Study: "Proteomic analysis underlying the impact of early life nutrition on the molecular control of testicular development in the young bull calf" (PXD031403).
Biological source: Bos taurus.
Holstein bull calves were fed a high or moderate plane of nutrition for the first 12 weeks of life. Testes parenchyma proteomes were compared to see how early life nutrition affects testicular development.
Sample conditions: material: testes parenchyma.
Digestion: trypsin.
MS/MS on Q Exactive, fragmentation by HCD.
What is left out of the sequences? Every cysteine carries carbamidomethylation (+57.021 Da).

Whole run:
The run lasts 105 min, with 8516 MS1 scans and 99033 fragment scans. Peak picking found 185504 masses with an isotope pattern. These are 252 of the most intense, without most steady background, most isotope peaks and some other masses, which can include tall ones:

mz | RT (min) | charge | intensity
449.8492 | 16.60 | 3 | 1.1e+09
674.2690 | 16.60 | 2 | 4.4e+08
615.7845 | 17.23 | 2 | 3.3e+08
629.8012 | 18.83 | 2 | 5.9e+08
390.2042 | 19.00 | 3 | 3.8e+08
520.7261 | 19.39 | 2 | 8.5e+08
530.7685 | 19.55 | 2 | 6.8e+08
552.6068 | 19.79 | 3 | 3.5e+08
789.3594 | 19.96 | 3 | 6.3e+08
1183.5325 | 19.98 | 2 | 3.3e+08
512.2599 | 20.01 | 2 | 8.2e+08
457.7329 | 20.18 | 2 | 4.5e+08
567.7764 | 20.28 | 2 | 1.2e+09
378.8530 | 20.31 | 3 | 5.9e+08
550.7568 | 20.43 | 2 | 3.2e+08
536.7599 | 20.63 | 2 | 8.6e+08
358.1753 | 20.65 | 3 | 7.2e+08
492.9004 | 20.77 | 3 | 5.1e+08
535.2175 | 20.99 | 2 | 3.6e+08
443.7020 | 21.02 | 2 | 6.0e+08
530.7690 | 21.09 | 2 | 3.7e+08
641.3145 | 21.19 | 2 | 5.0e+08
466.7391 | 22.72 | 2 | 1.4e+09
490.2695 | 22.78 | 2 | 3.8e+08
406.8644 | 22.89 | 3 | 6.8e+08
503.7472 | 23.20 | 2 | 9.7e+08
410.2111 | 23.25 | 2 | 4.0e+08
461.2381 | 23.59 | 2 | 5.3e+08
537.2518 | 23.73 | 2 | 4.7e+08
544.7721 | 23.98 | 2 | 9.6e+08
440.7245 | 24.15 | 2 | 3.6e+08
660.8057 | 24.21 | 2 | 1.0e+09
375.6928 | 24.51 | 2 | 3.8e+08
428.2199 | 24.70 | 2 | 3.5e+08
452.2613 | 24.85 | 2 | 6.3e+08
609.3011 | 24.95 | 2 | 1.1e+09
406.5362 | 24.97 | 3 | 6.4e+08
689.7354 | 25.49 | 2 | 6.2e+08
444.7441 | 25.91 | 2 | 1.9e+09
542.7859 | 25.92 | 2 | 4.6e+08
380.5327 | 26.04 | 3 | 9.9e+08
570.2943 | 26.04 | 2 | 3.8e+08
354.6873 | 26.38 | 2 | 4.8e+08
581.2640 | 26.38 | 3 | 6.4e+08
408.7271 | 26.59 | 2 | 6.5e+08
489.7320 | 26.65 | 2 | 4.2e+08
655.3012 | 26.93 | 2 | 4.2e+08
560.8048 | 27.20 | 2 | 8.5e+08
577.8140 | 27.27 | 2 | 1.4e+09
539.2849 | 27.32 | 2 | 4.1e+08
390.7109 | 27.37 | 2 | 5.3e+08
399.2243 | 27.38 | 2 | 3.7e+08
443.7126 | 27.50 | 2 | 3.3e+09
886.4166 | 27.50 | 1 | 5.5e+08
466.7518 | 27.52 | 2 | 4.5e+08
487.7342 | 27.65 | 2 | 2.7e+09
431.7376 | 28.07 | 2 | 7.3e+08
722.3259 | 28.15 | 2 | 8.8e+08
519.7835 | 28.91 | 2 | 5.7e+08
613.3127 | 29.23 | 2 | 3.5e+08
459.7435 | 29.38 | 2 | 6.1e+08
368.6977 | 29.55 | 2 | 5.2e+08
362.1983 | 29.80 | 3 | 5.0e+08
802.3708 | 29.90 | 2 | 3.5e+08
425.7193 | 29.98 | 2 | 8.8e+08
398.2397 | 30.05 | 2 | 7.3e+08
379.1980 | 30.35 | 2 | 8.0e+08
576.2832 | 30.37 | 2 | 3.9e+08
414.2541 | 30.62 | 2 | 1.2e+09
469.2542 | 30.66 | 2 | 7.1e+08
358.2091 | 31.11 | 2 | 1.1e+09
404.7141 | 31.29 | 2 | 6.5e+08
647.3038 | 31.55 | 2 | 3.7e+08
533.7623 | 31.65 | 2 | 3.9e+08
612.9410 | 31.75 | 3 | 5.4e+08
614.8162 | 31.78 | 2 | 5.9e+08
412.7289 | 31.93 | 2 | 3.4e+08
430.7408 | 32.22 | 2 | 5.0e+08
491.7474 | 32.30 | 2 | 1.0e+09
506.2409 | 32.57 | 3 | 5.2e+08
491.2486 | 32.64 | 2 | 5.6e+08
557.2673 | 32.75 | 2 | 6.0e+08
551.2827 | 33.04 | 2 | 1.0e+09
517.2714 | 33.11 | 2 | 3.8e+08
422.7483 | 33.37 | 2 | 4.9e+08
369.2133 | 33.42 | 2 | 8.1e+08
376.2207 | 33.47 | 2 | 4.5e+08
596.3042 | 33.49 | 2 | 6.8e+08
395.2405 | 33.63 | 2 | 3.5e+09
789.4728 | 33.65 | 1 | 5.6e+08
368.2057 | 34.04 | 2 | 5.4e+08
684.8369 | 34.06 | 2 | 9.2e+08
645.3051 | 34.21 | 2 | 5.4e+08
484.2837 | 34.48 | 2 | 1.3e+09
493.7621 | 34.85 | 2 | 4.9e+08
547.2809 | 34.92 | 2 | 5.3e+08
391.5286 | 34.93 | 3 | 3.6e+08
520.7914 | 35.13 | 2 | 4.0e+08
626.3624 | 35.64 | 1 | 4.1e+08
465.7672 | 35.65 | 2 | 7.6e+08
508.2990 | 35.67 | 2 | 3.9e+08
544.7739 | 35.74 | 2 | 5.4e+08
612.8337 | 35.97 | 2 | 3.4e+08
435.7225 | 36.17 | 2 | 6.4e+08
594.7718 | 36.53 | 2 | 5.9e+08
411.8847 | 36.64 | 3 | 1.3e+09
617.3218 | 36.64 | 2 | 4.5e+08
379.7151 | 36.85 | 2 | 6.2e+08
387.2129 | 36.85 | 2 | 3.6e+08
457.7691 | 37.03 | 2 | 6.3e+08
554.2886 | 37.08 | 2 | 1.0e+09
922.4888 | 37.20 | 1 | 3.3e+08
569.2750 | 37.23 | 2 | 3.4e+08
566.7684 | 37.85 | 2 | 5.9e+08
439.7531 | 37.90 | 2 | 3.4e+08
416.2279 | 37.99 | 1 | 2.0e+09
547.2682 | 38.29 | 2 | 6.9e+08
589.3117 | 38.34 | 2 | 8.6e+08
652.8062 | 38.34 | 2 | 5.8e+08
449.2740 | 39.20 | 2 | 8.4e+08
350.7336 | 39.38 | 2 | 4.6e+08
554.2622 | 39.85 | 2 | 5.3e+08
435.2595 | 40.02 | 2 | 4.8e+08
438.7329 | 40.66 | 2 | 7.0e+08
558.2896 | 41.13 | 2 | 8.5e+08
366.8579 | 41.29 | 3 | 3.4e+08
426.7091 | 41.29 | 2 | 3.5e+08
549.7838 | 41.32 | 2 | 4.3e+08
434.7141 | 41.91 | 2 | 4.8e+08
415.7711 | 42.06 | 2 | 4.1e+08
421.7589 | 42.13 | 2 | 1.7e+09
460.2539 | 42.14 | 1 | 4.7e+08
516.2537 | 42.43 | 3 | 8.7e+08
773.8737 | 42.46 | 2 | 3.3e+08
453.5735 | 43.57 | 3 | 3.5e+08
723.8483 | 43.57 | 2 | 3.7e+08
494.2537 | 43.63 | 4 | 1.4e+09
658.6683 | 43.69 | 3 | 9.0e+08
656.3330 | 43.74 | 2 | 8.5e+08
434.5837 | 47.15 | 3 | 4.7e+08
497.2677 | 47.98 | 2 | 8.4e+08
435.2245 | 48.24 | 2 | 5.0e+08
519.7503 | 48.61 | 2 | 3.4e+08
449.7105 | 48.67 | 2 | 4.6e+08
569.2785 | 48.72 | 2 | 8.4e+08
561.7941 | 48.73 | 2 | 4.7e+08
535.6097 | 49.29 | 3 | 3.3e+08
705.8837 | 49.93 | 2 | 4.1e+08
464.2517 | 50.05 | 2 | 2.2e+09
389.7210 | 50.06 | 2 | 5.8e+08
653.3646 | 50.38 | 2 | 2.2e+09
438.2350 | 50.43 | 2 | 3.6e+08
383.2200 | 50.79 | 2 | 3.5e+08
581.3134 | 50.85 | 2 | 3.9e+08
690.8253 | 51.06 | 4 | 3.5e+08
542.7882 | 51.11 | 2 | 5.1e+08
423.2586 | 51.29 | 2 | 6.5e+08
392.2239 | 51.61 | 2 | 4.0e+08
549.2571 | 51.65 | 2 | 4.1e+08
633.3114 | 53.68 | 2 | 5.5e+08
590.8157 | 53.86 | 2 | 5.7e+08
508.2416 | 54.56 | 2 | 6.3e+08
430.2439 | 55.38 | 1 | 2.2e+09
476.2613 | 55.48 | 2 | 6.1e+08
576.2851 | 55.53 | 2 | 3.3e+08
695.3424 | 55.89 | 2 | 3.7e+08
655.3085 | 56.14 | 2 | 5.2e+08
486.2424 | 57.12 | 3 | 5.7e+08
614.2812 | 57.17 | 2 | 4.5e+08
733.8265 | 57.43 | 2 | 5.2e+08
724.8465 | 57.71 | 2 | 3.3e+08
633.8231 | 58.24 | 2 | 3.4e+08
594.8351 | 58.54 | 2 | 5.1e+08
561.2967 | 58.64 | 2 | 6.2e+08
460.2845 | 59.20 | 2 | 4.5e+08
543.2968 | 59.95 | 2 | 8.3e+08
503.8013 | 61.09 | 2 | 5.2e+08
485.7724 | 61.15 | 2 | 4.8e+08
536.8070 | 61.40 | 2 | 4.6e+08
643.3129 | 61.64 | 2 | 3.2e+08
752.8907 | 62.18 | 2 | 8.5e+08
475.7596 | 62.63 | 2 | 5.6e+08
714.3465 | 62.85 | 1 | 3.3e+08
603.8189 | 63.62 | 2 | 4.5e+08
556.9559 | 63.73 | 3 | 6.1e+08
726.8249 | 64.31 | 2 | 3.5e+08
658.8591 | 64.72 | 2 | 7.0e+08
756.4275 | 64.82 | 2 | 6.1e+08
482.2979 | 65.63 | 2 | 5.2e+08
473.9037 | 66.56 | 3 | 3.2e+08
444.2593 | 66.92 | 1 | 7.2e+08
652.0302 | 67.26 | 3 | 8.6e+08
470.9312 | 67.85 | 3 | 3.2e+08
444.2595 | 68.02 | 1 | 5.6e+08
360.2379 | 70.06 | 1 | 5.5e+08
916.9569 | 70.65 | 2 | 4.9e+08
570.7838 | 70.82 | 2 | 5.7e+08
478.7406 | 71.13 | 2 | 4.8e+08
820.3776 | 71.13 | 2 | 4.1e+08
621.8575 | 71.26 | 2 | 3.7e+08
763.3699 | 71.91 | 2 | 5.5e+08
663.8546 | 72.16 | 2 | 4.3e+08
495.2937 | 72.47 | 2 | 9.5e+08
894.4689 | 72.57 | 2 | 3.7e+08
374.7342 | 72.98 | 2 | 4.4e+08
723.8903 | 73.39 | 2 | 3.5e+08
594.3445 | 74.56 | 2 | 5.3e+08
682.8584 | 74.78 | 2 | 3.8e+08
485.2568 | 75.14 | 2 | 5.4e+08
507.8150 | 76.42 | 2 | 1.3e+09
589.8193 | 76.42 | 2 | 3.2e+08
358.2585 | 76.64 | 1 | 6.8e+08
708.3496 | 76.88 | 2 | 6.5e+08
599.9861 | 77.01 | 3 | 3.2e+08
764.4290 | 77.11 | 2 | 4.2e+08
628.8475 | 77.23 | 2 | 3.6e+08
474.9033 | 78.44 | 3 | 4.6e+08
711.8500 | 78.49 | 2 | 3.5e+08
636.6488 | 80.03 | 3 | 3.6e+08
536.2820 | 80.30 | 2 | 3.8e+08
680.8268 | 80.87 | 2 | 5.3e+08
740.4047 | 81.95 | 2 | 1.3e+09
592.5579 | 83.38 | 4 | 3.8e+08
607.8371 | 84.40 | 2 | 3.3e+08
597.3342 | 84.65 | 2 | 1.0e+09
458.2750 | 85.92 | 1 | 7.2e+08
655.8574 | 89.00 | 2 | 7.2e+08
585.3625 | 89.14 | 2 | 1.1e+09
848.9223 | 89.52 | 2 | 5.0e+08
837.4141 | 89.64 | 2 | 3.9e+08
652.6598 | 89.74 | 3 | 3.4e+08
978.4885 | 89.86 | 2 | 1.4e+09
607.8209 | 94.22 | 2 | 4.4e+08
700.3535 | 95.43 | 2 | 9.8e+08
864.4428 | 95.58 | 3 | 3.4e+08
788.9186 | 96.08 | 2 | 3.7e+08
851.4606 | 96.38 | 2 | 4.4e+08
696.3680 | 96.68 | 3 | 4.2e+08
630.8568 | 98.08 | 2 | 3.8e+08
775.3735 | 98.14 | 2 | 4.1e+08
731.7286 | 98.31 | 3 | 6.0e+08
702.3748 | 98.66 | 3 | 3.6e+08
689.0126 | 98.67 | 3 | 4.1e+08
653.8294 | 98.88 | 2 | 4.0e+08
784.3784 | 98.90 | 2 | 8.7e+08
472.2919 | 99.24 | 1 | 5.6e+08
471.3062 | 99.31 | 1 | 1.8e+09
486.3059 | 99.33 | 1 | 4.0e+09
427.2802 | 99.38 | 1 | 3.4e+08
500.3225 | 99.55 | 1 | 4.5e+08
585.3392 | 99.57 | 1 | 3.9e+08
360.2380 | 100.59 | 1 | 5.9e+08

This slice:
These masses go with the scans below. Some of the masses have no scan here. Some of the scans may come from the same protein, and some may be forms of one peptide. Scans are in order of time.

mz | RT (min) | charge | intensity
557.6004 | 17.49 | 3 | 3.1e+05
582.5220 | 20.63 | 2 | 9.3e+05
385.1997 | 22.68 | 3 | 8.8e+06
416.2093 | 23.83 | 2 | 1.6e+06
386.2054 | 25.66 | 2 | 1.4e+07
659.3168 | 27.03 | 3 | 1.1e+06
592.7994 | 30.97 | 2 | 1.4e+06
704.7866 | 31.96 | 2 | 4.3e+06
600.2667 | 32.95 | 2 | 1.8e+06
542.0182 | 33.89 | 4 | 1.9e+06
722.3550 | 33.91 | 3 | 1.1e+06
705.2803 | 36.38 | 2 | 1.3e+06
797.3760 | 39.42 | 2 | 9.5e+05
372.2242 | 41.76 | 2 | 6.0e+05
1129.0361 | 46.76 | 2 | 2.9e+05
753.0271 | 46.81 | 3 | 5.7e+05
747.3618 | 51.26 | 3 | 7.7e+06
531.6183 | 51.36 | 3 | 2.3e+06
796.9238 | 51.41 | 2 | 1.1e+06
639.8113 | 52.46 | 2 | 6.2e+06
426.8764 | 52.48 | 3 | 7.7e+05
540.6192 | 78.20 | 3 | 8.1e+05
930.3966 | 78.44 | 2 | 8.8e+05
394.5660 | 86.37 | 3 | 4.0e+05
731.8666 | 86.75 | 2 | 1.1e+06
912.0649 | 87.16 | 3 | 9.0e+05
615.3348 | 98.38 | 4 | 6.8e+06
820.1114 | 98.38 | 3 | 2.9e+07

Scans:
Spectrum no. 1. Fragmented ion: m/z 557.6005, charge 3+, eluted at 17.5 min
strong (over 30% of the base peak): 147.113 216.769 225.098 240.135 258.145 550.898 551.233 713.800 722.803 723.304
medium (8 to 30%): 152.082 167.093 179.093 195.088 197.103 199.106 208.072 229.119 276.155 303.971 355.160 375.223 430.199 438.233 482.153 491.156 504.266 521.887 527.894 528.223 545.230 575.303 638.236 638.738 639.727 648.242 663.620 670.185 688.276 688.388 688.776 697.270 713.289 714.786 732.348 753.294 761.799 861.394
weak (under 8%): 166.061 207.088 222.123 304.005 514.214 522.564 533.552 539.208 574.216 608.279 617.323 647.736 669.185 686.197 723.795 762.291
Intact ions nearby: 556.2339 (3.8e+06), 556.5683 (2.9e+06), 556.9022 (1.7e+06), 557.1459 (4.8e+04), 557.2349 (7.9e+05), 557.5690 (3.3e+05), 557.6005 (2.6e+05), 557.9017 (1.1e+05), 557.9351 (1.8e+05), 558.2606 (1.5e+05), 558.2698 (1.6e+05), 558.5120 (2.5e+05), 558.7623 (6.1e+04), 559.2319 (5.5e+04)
Candidate sequences:
  EKPTPEQEDNQVEK: secure, 99%
Fragment matches: y9-NH3^2+ 551.233; y1 147.113; b2 258.145; b2-H2O 240.135; y7 861.394; y2 276.155; y3 375.223; b4-H2O 438.233; y6 732.348; int(PEQ) 355.160; y5 617.323; y10^2+ 608.279

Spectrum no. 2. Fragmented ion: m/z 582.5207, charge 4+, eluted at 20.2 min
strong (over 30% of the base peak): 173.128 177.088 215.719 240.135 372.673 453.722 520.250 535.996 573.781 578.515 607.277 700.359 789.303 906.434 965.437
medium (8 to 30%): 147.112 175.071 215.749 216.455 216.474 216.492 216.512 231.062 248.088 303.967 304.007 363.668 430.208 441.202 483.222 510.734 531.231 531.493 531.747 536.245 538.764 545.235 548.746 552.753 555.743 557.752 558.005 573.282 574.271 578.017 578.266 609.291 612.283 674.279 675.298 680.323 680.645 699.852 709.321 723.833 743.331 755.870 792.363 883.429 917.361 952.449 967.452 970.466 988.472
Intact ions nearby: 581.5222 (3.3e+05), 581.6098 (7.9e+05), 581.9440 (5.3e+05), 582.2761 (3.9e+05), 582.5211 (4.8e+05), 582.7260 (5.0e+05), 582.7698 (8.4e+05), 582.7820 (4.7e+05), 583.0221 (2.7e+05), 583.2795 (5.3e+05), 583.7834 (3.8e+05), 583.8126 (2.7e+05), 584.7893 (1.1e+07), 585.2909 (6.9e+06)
Candidate sequences:
  VSTHDQELGHLNN[+0.9840]HHSGGGSSR: uncertain, 55%
  VSTHDQELGHLN[+0.9840]NHHSGGGSSR: outside chance, 35%
Fragment matches, assuming the first: y7 607.277; y8^2+ 372.673; y6 520.250; precursor-NH3^4+ isotope 578.515; y20^4+ 535.996; y9^2+ 441.202; y19^3+ 680.645; y21^3+ 743.331; precursor-NH3^4+ 578.266; b15^3+ 574.271; y19^4+ 510.734; b13^2+ 723.833; y21^4+ 557.752; precursor-H2O^4+ 578.017; b10^2+ 552.753; b11^2+ 609.291; y21^4+ isotope 558.005; y8-H2O^2+ 363.668; y11^2+ 555.743; y12^2+ 612.283; b9 967.452; b14^2+ 792.363; y20^4+ isotope 536.245; y14^2+ 709.321

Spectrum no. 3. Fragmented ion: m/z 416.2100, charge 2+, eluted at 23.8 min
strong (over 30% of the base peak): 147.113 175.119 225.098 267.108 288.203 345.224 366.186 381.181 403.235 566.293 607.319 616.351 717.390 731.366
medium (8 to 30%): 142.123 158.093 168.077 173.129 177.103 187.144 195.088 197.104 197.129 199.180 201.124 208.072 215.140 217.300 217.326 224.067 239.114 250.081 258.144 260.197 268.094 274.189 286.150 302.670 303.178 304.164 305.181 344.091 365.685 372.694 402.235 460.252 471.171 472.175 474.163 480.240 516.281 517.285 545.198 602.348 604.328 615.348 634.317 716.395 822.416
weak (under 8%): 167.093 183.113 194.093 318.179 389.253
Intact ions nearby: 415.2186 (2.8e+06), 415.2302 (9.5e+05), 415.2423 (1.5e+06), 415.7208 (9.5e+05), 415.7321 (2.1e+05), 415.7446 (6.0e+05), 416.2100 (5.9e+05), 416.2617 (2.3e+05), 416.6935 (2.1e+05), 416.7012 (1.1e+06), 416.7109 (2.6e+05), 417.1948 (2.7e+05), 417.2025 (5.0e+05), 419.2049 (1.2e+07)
Candidate sequences:
  SHFDGIR: secure, 99%
Fragment matches: y2 288.203; y5 607.319; b2 225.098; y1 175.119; y3 345.224; y6^2+ 372.694; a2 197.104; y4 460.252; y5^2+ 304.164; y1-NH3 158.093

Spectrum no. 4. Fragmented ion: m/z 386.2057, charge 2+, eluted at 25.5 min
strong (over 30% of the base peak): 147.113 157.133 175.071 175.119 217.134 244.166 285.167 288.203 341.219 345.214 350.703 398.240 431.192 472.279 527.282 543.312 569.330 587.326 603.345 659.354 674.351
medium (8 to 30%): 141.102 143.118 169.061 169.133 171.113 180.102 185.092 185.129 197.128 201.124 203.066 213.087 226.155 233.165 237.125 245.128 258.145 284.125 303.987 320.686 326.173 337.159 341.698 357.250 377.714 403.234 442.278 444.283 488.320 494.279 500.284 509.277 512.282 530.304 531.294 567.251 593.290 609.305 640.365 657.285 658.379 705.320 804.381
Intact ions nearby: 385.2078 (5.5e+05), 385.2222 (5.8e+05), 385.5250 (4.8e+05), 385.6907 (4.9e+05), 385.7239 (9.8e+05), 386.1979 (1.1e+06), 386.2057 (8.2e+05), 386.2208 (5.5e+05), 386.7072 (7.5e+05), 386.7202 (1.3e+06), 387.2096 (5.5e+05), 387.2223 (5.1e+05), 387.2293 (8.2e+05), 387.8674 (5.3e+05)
Candidate sequences:
  PFEGPPK: secure, 99%
Fragment matches: y6 674.351; y2 244.166; a2 217.134; y4 398.240; y5 527.282; y1 147.113; b4 431.192; y3 341.219; b2 245.128; y2-H2O 226.155; y5-H2O 509.277; int(EGP) 284.125

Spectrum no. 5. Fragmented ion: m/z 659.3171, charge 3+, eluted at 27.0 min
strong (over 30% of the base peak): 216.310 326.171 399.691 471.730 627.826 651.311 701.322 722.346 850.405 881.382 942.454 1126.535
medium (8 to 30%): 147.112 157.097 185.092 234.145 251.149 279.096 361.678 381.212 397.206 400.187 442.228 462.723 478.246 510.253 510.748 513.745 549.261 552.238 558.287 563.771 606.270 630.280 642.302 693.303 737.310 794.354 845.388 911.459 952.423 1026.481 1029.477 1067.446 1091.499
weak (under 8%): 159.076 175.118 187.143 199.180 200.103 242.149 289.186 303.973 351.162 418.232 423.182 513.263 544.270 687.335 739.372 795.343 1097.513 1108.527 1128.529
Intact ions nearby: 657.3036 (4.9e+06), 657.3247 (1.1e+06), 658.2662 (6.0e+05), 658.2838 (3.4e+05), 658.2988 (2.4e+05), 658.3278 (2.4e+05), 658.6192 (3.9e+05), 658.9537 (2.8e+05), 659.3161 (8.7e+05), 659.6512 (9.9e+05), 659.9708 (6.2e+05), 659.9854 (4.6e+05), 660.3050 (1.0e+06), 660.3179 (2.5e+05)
Candidate sequences:
  IHGEDVAQPSPGTEGPQEK: secure, 99%
Fragment matches: y9 942.454; b14-NH3^2+ 701.322; b8 850.405; y9^2+ 471.730; b6 651.311; y11 1126.535; b7 722.346; y8 845.388; y5 558.287; int(PS) 185.092; y11^2+ 563.771; int(PS-CO) 157.097; b7^2+ 361.678; y1 147.112; b2 251.149; b5 552.238; y9-H2O^2+ 462.723; y10 1029.477; y6 687.335; int(GT) 159.076; int(AQ) 200.103; y11-H2O 1108.527

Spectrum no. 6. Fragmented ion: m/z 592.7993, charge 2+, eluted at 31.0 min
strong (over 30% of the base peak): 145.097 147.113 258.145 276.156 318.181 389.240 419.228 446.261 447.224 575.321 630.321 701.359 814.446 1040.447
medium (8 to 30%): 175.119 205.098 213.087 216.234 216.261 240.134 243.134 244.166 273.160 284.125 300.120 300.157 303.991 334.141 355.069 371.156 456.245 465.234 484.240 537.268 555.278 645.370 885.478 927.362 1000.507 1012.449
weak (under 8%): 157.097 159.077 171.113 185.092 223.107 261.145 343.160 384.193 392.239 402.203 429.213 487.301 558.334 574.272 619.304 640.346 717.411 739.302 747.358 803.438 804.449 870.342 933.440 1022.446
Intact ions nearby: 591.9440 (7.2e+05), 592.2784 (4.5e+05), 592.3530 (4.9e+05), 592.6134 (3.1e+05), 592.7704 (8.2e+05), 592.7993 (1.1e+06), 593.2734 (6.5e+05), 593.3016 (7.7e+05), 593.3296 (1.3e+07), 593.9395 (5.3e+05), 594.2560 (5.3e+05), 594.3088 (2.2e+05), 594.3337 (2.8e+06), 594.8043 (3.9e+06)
Candidate sequences:
  SPDALAPAASER: secure, 99%
Fragment matches: y6 630.321; y7 701.359; y8 814.446; int(APA) 240.134; b4 371.156; int(DAL) 300.157; b3 300.120; y1 175.119; y9 885.478; y10 1000.507; b6 555.278; a5 456.245; int(PDA) 284.125; b5 484.240; b6-H2O 537.268; a2 157.097; b2 185.092; a4 343.160

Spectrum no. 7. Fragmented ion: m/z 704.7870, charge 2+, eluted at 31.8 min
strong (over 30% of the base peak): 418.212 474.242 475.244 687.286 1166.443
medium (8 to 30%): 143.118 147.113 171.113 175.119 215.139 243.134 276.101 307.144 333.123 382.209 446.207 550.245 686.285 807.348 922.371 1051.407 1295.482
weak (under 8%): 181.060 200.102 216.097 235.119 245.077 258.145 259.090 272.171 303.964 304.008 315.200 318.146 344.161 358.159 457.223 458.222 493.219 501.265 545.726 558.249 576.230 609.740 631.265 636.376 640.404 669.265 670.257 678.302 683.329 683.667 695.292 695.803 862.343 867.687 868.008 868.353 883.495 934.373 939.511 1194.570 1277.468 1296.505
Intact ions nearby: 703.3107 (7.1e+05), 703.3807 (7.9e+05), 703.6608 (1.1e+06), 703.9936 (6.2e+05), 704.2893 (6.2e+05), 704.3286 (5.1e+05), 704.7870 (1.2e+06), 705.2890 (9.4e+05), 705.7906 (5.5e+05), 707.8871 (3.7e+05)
Candidate sequences:
  IEDEDEQGWCK: secure, 99%
Fragment matches: y9 1166.443; a2 215.139; b2 243.134; y2 307.144; y4 550.245; y10 1295.482; y7 922.371; y1 147.113; y8 1051.407; y6 807.348; b3 358.159; y10-H2O 1277.468; y3 493.219; y5 678.302

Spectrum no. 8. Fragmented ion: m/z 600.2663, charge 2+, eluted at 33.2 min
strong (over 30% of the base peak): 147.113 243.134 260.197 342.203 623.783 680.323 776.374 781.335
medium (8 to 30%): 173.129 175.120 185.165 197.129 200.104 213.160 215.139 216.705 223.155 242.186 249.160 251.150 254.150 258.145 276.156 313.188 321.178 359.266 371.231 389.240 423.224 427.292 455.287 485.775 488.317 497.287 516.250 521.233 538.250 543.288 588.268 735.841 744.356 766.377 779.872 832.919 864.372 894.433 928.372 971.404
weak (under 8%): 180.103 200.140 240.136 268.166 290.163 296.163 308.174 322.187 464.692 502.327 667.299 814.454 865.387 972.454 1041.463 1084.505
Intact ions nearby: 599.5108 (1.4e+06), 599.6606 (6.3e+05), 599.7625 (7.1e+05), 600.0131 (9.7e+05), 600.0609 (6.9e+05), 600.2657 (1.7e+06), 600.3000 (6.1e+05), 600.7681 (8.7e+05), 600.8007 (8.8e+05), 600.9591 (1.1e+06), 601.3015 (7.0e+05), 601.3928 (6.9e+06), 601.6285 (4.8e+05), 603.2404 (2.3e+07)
Candidate sequences:
  ASLM[+15.9949]NEDFEK: secure, 99%
Fragment matches: y1 147.113; y6 781.335; y7 928.372; y2 276.156; y2-H2O 258.145; y8^2+ 521.233; y7-CH4SO 864.372; y3 423.224; b3-H2O 254.150; y4 538.250; y8 1041.463; y5 667.299; y7^2+ 464.692

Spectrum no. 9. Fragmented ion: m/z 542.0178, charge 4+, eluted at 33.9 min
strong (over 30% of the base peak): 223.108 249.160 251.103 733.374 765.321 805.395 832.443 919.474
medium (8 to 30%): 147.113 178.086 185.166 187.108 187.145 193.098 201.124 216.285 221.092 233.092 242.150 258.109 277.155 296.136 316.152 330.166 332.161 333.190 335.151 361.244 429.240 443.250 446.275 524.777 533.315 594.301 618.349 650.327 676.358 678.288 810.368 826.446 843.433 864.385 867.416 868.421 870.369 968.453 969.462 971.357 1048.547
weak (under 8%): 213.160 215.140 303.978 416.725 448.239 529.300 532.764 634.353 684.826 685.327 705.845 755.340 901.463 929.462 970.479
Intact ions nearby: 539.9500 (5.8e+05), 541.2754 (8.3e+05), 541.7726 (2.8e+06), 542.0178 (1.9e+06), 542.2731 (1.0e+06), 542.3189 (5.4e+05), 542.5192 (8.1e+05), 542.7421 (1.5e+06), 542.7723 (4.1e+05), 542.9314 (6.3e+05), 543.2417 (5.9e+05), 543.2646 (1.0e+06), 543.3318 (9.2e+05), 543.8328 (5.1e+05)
Candidate sequences:
  GTHLGGASGQGGHPPGYTSLASR: probable, 90%
Fragment matches: y3 333.190; y10^2+ 524.777; b8-H2O^2+ 332.161; y10 1048.547; y13^2+ 650.327; y4 446.275; b7 594.301; b3 296.136; y14-NH3^2+ 705.845; b16^2+ isotope 685.327; y6 634.353; b16^2+ 684.826

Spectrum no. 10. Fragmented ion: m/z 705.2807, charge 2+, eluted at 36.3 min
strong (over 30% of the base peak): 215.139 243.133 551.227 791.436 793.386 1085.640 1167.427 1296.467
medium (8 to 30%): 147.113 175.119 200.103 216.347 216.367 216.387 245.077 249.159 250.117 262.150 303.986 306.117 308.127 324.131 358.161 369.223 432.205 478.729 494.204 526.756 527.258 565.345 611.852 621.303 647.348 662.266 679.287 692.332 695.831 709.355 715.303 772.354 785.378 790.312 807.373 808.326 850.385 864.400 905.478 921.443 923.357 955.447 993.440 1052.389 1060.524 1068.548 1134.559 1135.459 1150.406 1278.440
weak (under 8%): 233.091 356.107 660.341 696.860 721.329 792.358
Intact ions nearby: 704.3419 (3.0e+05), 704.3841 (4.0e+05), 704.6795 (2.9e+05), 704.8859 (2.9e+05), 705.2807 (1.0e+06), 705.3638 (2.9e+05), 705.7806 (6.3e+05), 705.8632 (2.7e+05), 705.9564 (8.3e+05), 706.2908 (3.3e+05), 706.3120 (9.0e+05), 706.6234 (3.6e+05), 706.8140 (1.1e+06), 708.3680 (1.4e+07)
Candidate sequences: not identified

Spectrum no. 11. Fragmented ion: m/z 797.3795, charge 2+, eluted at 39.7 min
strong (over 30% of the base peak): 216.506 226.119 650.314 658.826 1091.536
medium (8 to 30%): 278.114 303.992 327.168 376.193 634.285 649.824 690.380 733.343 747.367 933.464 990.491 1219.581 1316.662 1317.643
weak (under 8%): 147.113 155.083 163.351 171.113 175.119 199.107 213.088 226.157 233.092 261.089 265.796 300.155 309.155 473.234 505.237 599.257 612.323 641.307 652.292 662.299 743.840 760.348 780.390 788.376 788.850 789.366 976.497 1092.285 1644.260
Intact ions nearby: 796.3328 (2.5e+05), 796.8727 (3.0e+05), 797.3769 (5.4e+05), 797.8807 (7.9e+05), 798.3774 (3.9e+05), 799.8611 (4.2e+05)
Candidate sequences:
  YNPQTGSVLEEGSGR: secure, 99%
Fragment matches: y13^2+ 658.826; y11 1091.536; int(PQ) 226.119; y13-NH3^2+ 650.314; y13-H2O^2+ 649.824; y10 990.491; y13 1316.662; b2 278.114; y7 747.367; int(PQT) 327.168; y6 634.285; y4 376.193; y9 933.464; y12 1219.581; y5 505.237; int(PQT-H2O) 309.155; b2-NH3 261.089; precursor-H2O^2+ 788.376; y1 175.119

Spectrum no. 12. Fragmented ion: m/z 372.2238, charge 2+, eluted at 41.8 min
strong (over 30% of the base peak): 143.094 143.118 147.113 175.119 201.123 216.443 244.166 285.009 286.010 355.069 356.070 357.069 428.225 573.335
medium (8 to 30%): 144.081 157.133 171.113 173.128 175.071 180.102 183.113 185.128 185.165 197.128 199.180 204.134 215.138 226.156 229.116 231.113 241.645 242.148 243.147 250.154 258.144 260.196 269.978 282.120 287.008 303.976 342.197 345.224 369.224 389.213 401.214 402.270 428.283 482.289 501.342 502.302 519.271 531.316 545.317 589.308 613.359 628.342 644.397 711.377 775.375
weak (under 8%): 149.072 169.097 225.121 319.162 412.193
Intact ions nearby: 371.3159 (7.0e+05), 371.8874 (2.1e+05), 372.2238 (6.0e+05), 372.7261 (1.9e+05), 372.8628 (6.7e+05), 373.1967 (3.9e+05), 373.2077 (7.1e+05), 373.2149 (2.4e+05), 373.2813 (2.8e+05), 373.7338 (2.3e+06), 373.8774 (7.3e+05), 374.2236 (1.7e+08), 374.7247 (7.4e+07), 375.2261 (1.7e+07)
Candidate sequences:
  GLALVDR: probable, 85%
  other: outside chance, 15%
Fragment matches: y5 573.335; a2 143.118; y1 175.119; y3 389.213; b2 171.113; b3 242.148; y4 502.302

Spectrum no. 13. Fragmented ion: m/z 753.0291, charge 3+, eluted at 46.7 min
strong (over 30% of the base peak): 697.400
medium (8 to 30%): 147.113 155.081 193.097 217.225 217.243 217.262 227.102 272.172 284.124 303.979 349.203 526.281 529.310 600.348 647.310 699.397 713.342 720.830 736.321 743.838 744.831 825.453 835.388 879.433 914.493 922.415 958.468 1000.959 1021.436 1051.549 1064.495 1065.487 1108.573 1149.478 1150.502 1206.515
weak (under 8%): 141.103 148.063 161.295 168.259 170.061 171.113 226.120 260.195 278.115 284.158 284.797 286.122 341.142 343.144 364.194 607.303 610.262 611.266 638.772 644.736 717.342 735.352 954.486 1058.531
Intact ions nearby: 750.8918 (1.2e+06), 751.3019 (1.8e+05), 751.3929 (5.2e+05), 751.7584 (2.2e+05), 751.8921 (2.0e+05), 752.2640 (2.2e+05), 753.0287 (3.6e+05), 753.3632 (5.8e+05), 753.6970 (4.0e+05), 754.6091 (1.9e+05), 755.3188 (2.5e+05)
Candidate sequences:
  GPM[+15.9949]GPPGPQGEQGPEGAPAASVPR: probable, 90%
  GPMGPP[+15.9949]GPQGEQGPEGAPAASVPR: outside chance, 10%
Fragment matches, assuming the first: y7 697.400; y7^2+ 349.203; int(GPE) 284.124; y9 825.453; y11^2+ 526.281; b2 155.081; b13 1206.515; b12 1149.478; y5 529.310; y2 272.172; y11 1051.549; y12 1108.573; b11 1021.436; y6 600.348; b9 835.388; int(PE) 227.102; y10 954.486; int(SVP) 284.158; b7 610.262; int(PQ) 226.120; int(GPEG) 341.142

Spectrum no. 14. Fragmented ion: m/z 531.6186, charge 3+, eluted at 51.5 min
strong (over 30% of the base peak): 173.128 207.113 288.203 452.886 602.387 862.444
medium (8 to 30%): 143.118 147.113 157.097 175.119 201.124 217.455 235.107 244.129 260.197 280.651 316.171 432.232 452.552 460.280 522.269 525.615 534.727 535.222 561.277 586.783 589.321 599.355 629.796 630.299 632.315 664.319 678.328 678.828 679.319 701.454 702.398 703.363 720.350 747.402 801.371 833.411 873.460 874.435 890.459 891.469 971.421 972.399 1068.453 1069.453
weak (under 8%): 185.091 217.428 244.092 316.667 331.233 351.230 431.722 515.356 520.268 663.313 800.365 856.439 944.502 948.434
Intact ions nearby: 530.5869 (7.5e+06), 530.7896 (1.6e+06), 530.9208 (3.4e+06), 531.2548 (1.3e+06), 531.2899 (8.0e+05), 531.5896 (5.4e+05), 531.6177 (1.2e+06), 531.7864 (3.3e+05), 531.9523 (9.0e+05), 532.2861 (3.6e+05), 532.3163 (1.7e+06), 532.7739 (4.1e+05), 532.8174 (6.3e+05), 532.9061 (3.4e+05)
Candidate sequences:
  QALHQAAGNLEEALK: secure, 99%
Fragment matches: y1 147.113; b6-NH3 632.315; b5-H2O^2+ 280.651; b5-NH3 561.277; y8 873.460; y5 589.321; b6-H2O^2+ 316.171; y4 460.280; y2 260.197; b4-H2O 432.232; precursor-H2O^3+ 525.615; b7-NH3 703.363; y6 702.398; y9 944.502; y3 331.233; y8-NH3 856.439; b6-NH3^2+ 316.667

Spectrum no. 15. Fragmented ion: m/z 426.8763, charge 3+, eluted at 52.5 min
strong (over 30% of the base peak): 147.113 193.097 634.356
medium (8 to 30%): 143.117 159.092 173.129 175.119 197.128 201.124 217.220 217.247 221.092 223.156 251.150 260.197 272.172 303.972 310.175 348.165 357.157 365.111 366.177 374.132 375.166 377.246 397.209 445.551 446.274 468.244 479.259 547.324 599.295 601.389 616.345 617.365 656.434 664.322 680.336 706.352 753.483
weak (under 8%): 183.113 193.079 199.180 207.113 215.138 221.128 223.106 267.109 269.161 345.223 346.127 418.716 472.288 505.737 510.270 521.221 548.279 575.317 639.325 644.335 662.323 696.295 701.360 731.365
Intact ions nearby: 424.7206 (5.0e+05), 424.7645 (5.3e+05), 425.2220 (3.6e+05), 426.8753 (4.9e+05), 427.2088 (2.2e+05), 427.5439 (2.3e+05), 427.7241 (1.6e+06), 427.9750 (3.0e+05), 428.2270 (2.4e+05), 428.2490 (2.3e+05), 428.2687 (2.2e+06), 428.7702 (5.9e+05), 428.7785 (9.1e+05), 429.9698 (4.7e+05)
Candidate sequences:
  HLDLSNMASYK: secure, 99%
Fragment matches: y1 147.113; y4 468.244; b2 251.150; y3 397.209; b3 366.177; b6 680.336; y2 310.175; a2 223.156; b4 479.259; b3-H2O 348.165; b6-H2O 662.323; b5-H2O 548.279; y6-NH3 696.295; y9-H2O^2+ 505.737

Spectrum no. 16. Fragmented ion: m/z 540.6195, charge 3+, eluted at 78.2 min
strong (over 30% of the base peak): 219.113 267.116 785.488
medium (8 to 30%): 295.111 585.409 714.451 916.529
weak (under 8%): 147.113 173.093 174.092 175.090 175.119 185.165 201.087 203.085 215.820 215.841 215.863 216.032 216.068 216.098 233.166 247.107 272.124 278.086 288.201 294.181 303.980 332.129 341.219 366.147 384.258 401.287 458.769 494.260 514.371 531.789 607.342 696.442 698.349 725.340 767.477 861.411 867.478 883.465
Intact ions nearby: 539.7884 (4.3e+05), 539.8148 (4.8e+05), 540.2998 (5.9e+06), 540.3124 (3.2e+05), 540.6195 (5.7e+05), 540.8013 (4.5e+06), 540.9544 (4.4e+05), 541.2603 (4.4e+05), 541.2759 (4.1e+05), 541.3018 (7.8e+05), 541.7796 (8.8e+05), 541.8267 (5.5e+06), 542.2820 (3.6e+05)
Candidate sequences:
  SQLAFVLYNDQPPK: uncertain, 50%
  other: uncertain, 50%
Fragment matches: y3 341.219; y7 861.411; y6 698.349; y1 147.113; b2 216.098

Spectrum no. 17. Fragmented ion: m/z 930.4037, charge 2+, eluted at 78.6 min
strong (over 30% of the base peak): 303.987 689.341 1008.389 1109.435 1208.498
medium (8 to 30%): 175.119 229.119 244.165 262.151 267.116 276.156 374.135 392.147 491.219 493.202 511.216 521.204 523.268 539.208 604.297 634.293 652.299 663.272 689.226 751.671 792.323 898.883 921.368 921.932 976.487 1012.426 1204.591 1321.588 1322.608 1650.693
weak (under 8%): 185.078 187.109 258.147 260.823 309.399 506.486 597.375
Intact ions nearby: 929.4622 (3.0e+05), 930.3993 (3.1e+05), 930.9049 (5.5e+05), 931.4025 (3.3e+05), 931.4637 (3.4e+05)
Candidate sequences:
  EFDFLVTSEEGDNDSR: secure, 99%
Fragment matches: y10 1109.435; y11 1208.498; y9 1008.389; b3-H2O 374.135; y2 262.151; y6 663.272; b3 392.147; y8 921.368; y12 1321.588; y7 792.323; b4-H2O 521.204; b5 652.299; a4 511.216; b5-H2O 634.293; y4 491.219; y1 175.119; b4 539.208

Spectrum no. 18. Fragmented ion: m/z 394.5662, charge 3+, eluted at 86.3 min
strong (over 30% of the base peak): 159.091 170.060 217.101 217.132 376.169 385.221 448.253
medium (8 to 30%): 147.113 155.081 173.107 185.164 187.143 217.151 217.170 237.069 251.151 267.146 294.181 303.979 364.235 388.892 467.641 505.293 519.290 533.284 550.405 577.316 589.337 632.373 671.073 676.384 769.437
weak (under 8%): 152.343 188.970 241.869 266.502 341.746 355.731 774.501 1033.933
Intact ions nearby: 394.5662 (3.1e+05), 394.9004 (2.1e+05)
Candidate sequences:
  WLIHLAPGFK: secure, 99%
Fragment matches: y4 448.253; y7^2+ 385.221; W immonium 159.091; y5 519.290; precursor-NH3^3+ 388.892; y6 632.373; int(LIH) 364.235; y1 147.113; y7 769.437; y2 294.181

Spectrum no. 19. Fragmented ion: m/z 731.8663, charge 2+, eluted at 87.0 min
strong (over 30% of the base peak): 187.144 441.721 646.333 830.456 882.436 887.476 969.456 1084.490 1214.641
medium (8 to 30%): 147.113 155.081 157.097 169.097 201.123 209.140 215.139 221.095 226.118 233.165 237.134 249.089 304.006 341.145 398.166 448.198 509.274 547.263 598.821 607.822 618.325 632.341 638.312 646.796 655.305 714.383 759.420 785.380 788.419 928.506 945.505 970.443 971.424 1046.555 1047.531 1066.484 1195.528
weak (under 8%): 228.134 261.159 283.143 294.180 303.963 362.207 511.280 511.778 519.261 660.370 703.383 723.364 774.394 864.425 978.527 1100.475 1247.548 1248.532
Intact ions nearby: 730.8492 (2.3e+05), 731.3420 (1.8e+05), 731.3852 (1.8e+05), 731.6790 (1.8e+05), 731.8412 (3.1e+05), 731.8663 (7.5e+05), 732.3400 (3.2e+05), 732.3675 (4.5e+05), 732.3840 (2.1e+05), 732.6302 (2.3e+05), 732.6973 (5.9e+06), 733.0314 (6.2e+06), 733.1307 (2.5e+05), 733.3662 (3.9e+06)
Candidate sequences:
  M[+15.9949]TPATELDAWLAK: probable, 90%
Fragment matches: y11 1214.641; y11^2+ 607.822; a2 221.095; y1 147.113; b2 249.089; y9 1046.555; y11-H2O^2+ 598.821; y8 945.505; y2-NH3 201.123; y6 703.383; precursor-NH3^2+ 723.364
Looks chimeric with: YFHVVIAGPQDSPFEGGTFK (3+), giving y2 294.180; b3 448.198; y5 509.274; b4 547.263; y6 638.312; b5 646.333; b6 759.420; y7 785.380; b7 830.456; y8 882.436; b8 887.476; y10 1084.490

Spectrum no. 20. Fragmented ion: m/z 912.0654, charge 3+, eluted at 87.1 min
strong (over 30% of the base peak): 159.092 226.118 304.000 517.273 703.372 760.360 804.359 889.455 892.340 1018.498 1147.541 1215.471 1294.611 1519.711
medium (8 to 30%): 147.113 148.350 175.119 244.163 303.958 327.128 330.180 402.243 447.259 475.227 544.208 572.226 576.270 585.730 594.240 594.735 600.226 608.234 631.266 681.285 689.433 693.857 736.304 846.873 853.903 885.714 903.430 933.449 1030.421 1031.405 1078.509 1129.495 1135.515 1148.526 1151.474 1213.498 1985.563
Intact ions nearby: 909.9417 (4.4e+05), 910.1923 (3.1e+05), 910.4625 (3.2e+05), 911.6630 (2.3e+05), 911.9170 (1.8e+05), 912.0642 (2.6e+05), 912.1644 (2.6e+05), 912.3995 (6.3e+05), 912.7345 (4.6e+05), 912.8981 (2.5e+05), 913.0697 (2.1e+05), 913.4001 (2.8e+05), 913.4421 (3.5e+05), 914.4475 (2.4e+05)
Candidate sequences:
  ANHGPGM[+15.9949]SM[+15.9949]NWPQFEEWSVDLNR: secure, 99%
Fragment matches: y12 1519.711; b11 1215.471; y7 889.455; y10 1294.611; y6 703.372; y8 1018.498; W immonium 159.092; y9 1147.541; int(PQ) 226.118; y12^2+ 760.360; y4 517.273; y1 175.119; b11-CH4SO 1151.474; b11^2+ 608.234; y3 402.243; y18^2+ 1129.495; b7 681.285

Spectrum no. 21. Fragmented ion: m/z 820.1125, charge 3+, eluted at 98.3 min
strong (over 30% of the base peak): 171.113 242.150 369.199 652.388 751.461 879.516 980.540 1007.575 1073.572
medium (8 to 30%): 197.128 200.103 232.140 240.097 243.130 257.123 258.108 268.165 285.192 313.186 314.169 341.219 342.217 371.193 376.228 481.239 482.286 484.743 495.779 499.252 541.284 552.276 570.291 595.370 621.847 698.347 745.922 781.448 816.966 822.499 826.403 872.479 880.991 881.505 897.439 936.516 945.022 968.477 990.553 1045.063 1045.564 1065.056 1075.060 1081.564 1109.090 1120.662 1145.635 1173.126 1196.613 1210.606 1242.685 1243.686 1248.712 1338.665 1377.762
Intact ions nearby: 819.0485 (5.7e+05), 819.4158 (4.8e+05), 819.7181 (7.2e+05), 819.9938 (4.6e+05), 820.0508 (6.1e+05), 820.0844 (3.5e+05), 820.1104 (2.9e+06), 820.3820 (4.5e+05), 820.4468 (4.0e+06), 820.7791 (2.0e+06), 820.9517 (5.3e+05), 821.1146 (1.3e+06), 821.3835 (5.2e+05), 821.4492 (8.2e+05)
Candidate sequences:
  LGAAGEAQQAALEQLQGAVGLLHGR: secure, 99%
Fragment matches: y9 879.516; y6 652.388; y10 1007.575; b3 242.150; y21^2+ 1073.572; b2 171.113; y7 751.461; y19^2+ 980.540; y3 369.199; y2 232.140; b11 968.477; y4 482.286; y11 1120.662; a4 285.192; y17^2+ 880.991; b12 1081.564; y16^2+ 816.966; int(AVGL) 341.219; y12 1248.712; int(EQ) 258.108; y18-NH3^2+ 936.516; b4 313.186; y18^2+ 945.022; y8 822.499; b10 897.439; y15^2+ 781.448; y22^2+ 1109.090; b13 1210.606; y20^2+ isotope 1045.564; int(AQ) 200.103; y13 1377.762; b9 826.403; y10-NH3 990.553; b6 499.252; b8 698.347; y17-NH3^2+ 872.479; b14 1338.665; int(EQ-H2O) 240.097; y14^2+ 745.922; int(LEQ) 371.193; y21-NH3^2+ 1065.056; y10-NH3^2+ 495.779; b6-H2O 481.239; b7 570.291; y20^2+ 1045.063; y5 595.370; y24^2+ 1173.126; y7^2+ 376.228; int(ALE) 314.169; b7-H2O 552.276; int(QQ) 257.123

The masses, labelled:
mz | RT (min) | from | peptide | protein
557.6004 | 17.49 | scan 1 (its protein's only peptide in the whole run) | EKPTPEQEDNQVEK | DDX24 (rests on one peptide)
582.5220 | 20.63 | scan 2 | VSTHDQELGHLNN[+0.9840]HHSGGGSSR (site uncertain) | EMILIN1
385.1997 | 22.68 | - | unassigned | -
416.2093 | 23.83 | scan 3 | SHFDGIR | STRN
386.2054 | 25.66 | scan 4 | PFEGPPK | CD74
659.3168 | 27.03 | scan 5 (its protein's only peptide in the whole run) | IHGEDVAQPSPGTEGPQEK | PHRF1 (rests on one peptide)
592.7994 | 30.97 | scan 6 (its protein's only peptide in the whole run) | SPDALAPAASER | CTIF (rests on one peptide)
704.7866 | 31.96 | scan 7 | IEDEDEQGWCK | PACSIN2
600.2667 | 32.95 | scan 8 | ASLM[+15.9949]NEDFEK | PACSIN2
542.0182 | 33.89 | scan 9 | GTHLGGASGQGGHPPGYTSLASR | EMILIN1
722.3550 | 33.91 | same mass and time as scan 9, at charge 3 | GTHLGGASGQGGHPPGYTSLASR | EMILIN1
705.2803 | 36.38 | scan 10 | unassigned | -
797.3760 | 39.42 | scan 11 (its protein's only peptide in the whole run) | YNPQTGSVLEEGSGR | GYG2 (rests on one peptide)
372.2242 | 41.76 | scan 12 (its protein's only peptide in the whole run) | GLALVDR | DSCC1 (rests on one peptide)
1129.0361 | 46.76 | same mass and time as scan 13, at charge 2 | GPM[+15.9949]GPPGPQGEQGPEGAPAASVPR (site uncertain) | EMILIN1
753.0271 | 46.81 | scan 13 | GPM[+15.9949]GPPGPQGEQGPEGAPAASVPR (site uncertain) | EMILIN1
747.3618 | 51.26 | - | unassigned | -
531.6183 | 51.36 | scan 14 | QALHQAAGNLEEALK | NUB1
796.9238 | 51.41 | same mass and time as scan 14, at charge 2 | QALHQAAGNLEEALK | NUB1
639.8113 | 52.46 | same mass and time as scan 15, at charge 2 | HLDLSNMASYK | PACSIN2
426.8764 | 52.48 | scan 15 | HLDLSNMASYK | PACSIN2
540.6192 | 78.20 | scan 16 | SQLAFVLYNDQPPK (only a guess) | DNASE2, if the peptide is right
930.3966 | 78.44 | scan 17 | EFDFLVTSEEGDNDSR | STRN
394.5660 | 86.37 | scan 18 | WLIHLAPGFK | UPF0696 protein C11orf68 homolog (A4IFA8)
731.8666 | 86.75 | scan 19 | M[+15.9949]TPATELDAWLAK | UPF0696 protein C11orf68 homolog (A4IFA8)
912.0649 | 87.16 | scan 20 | ANHGPGM[+15.9949]SM[+15.9949]NWPQFEEWSVDLNR | PACSIN2
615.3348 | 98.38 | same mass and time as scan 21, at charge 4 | LGAAGEAQQAALEQLQGAVGLLHGR | EMILIN1
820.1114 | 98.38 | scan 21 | LGAAGEAQQAALEQLQGAVGLLHGR | EMILIN1

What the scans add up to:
- Scans 2, 9, 13 and 21: 4 peptides of EMILIN-1 (EMILIN1, E1BLS8). These scans cover residues 264-285, 394-416, 531-555 and 857-880 of its 1026 residues.
- Scans 3 and 17: 2 peptides of Striatin (STRN, A0A3Q1MGW7). These scans cover residues 287-302 and 490-496 of its 809 residues.
- Scans 7, 8, 15 and 20: 4 peptides of Protein kinase C and casein kinase substrate in neurons 2 (PACSIN2, Q1RMR9). These scans cover residues 102-111, 254-264, 288-310 and 456-466 of its 486 residues.
- Scans 18 and 19: 2 peptides of UPF0696 protein C11orf68 homolog (A4IFA8). These scans cover residues 85-97 and 170-179 of its 292 residues.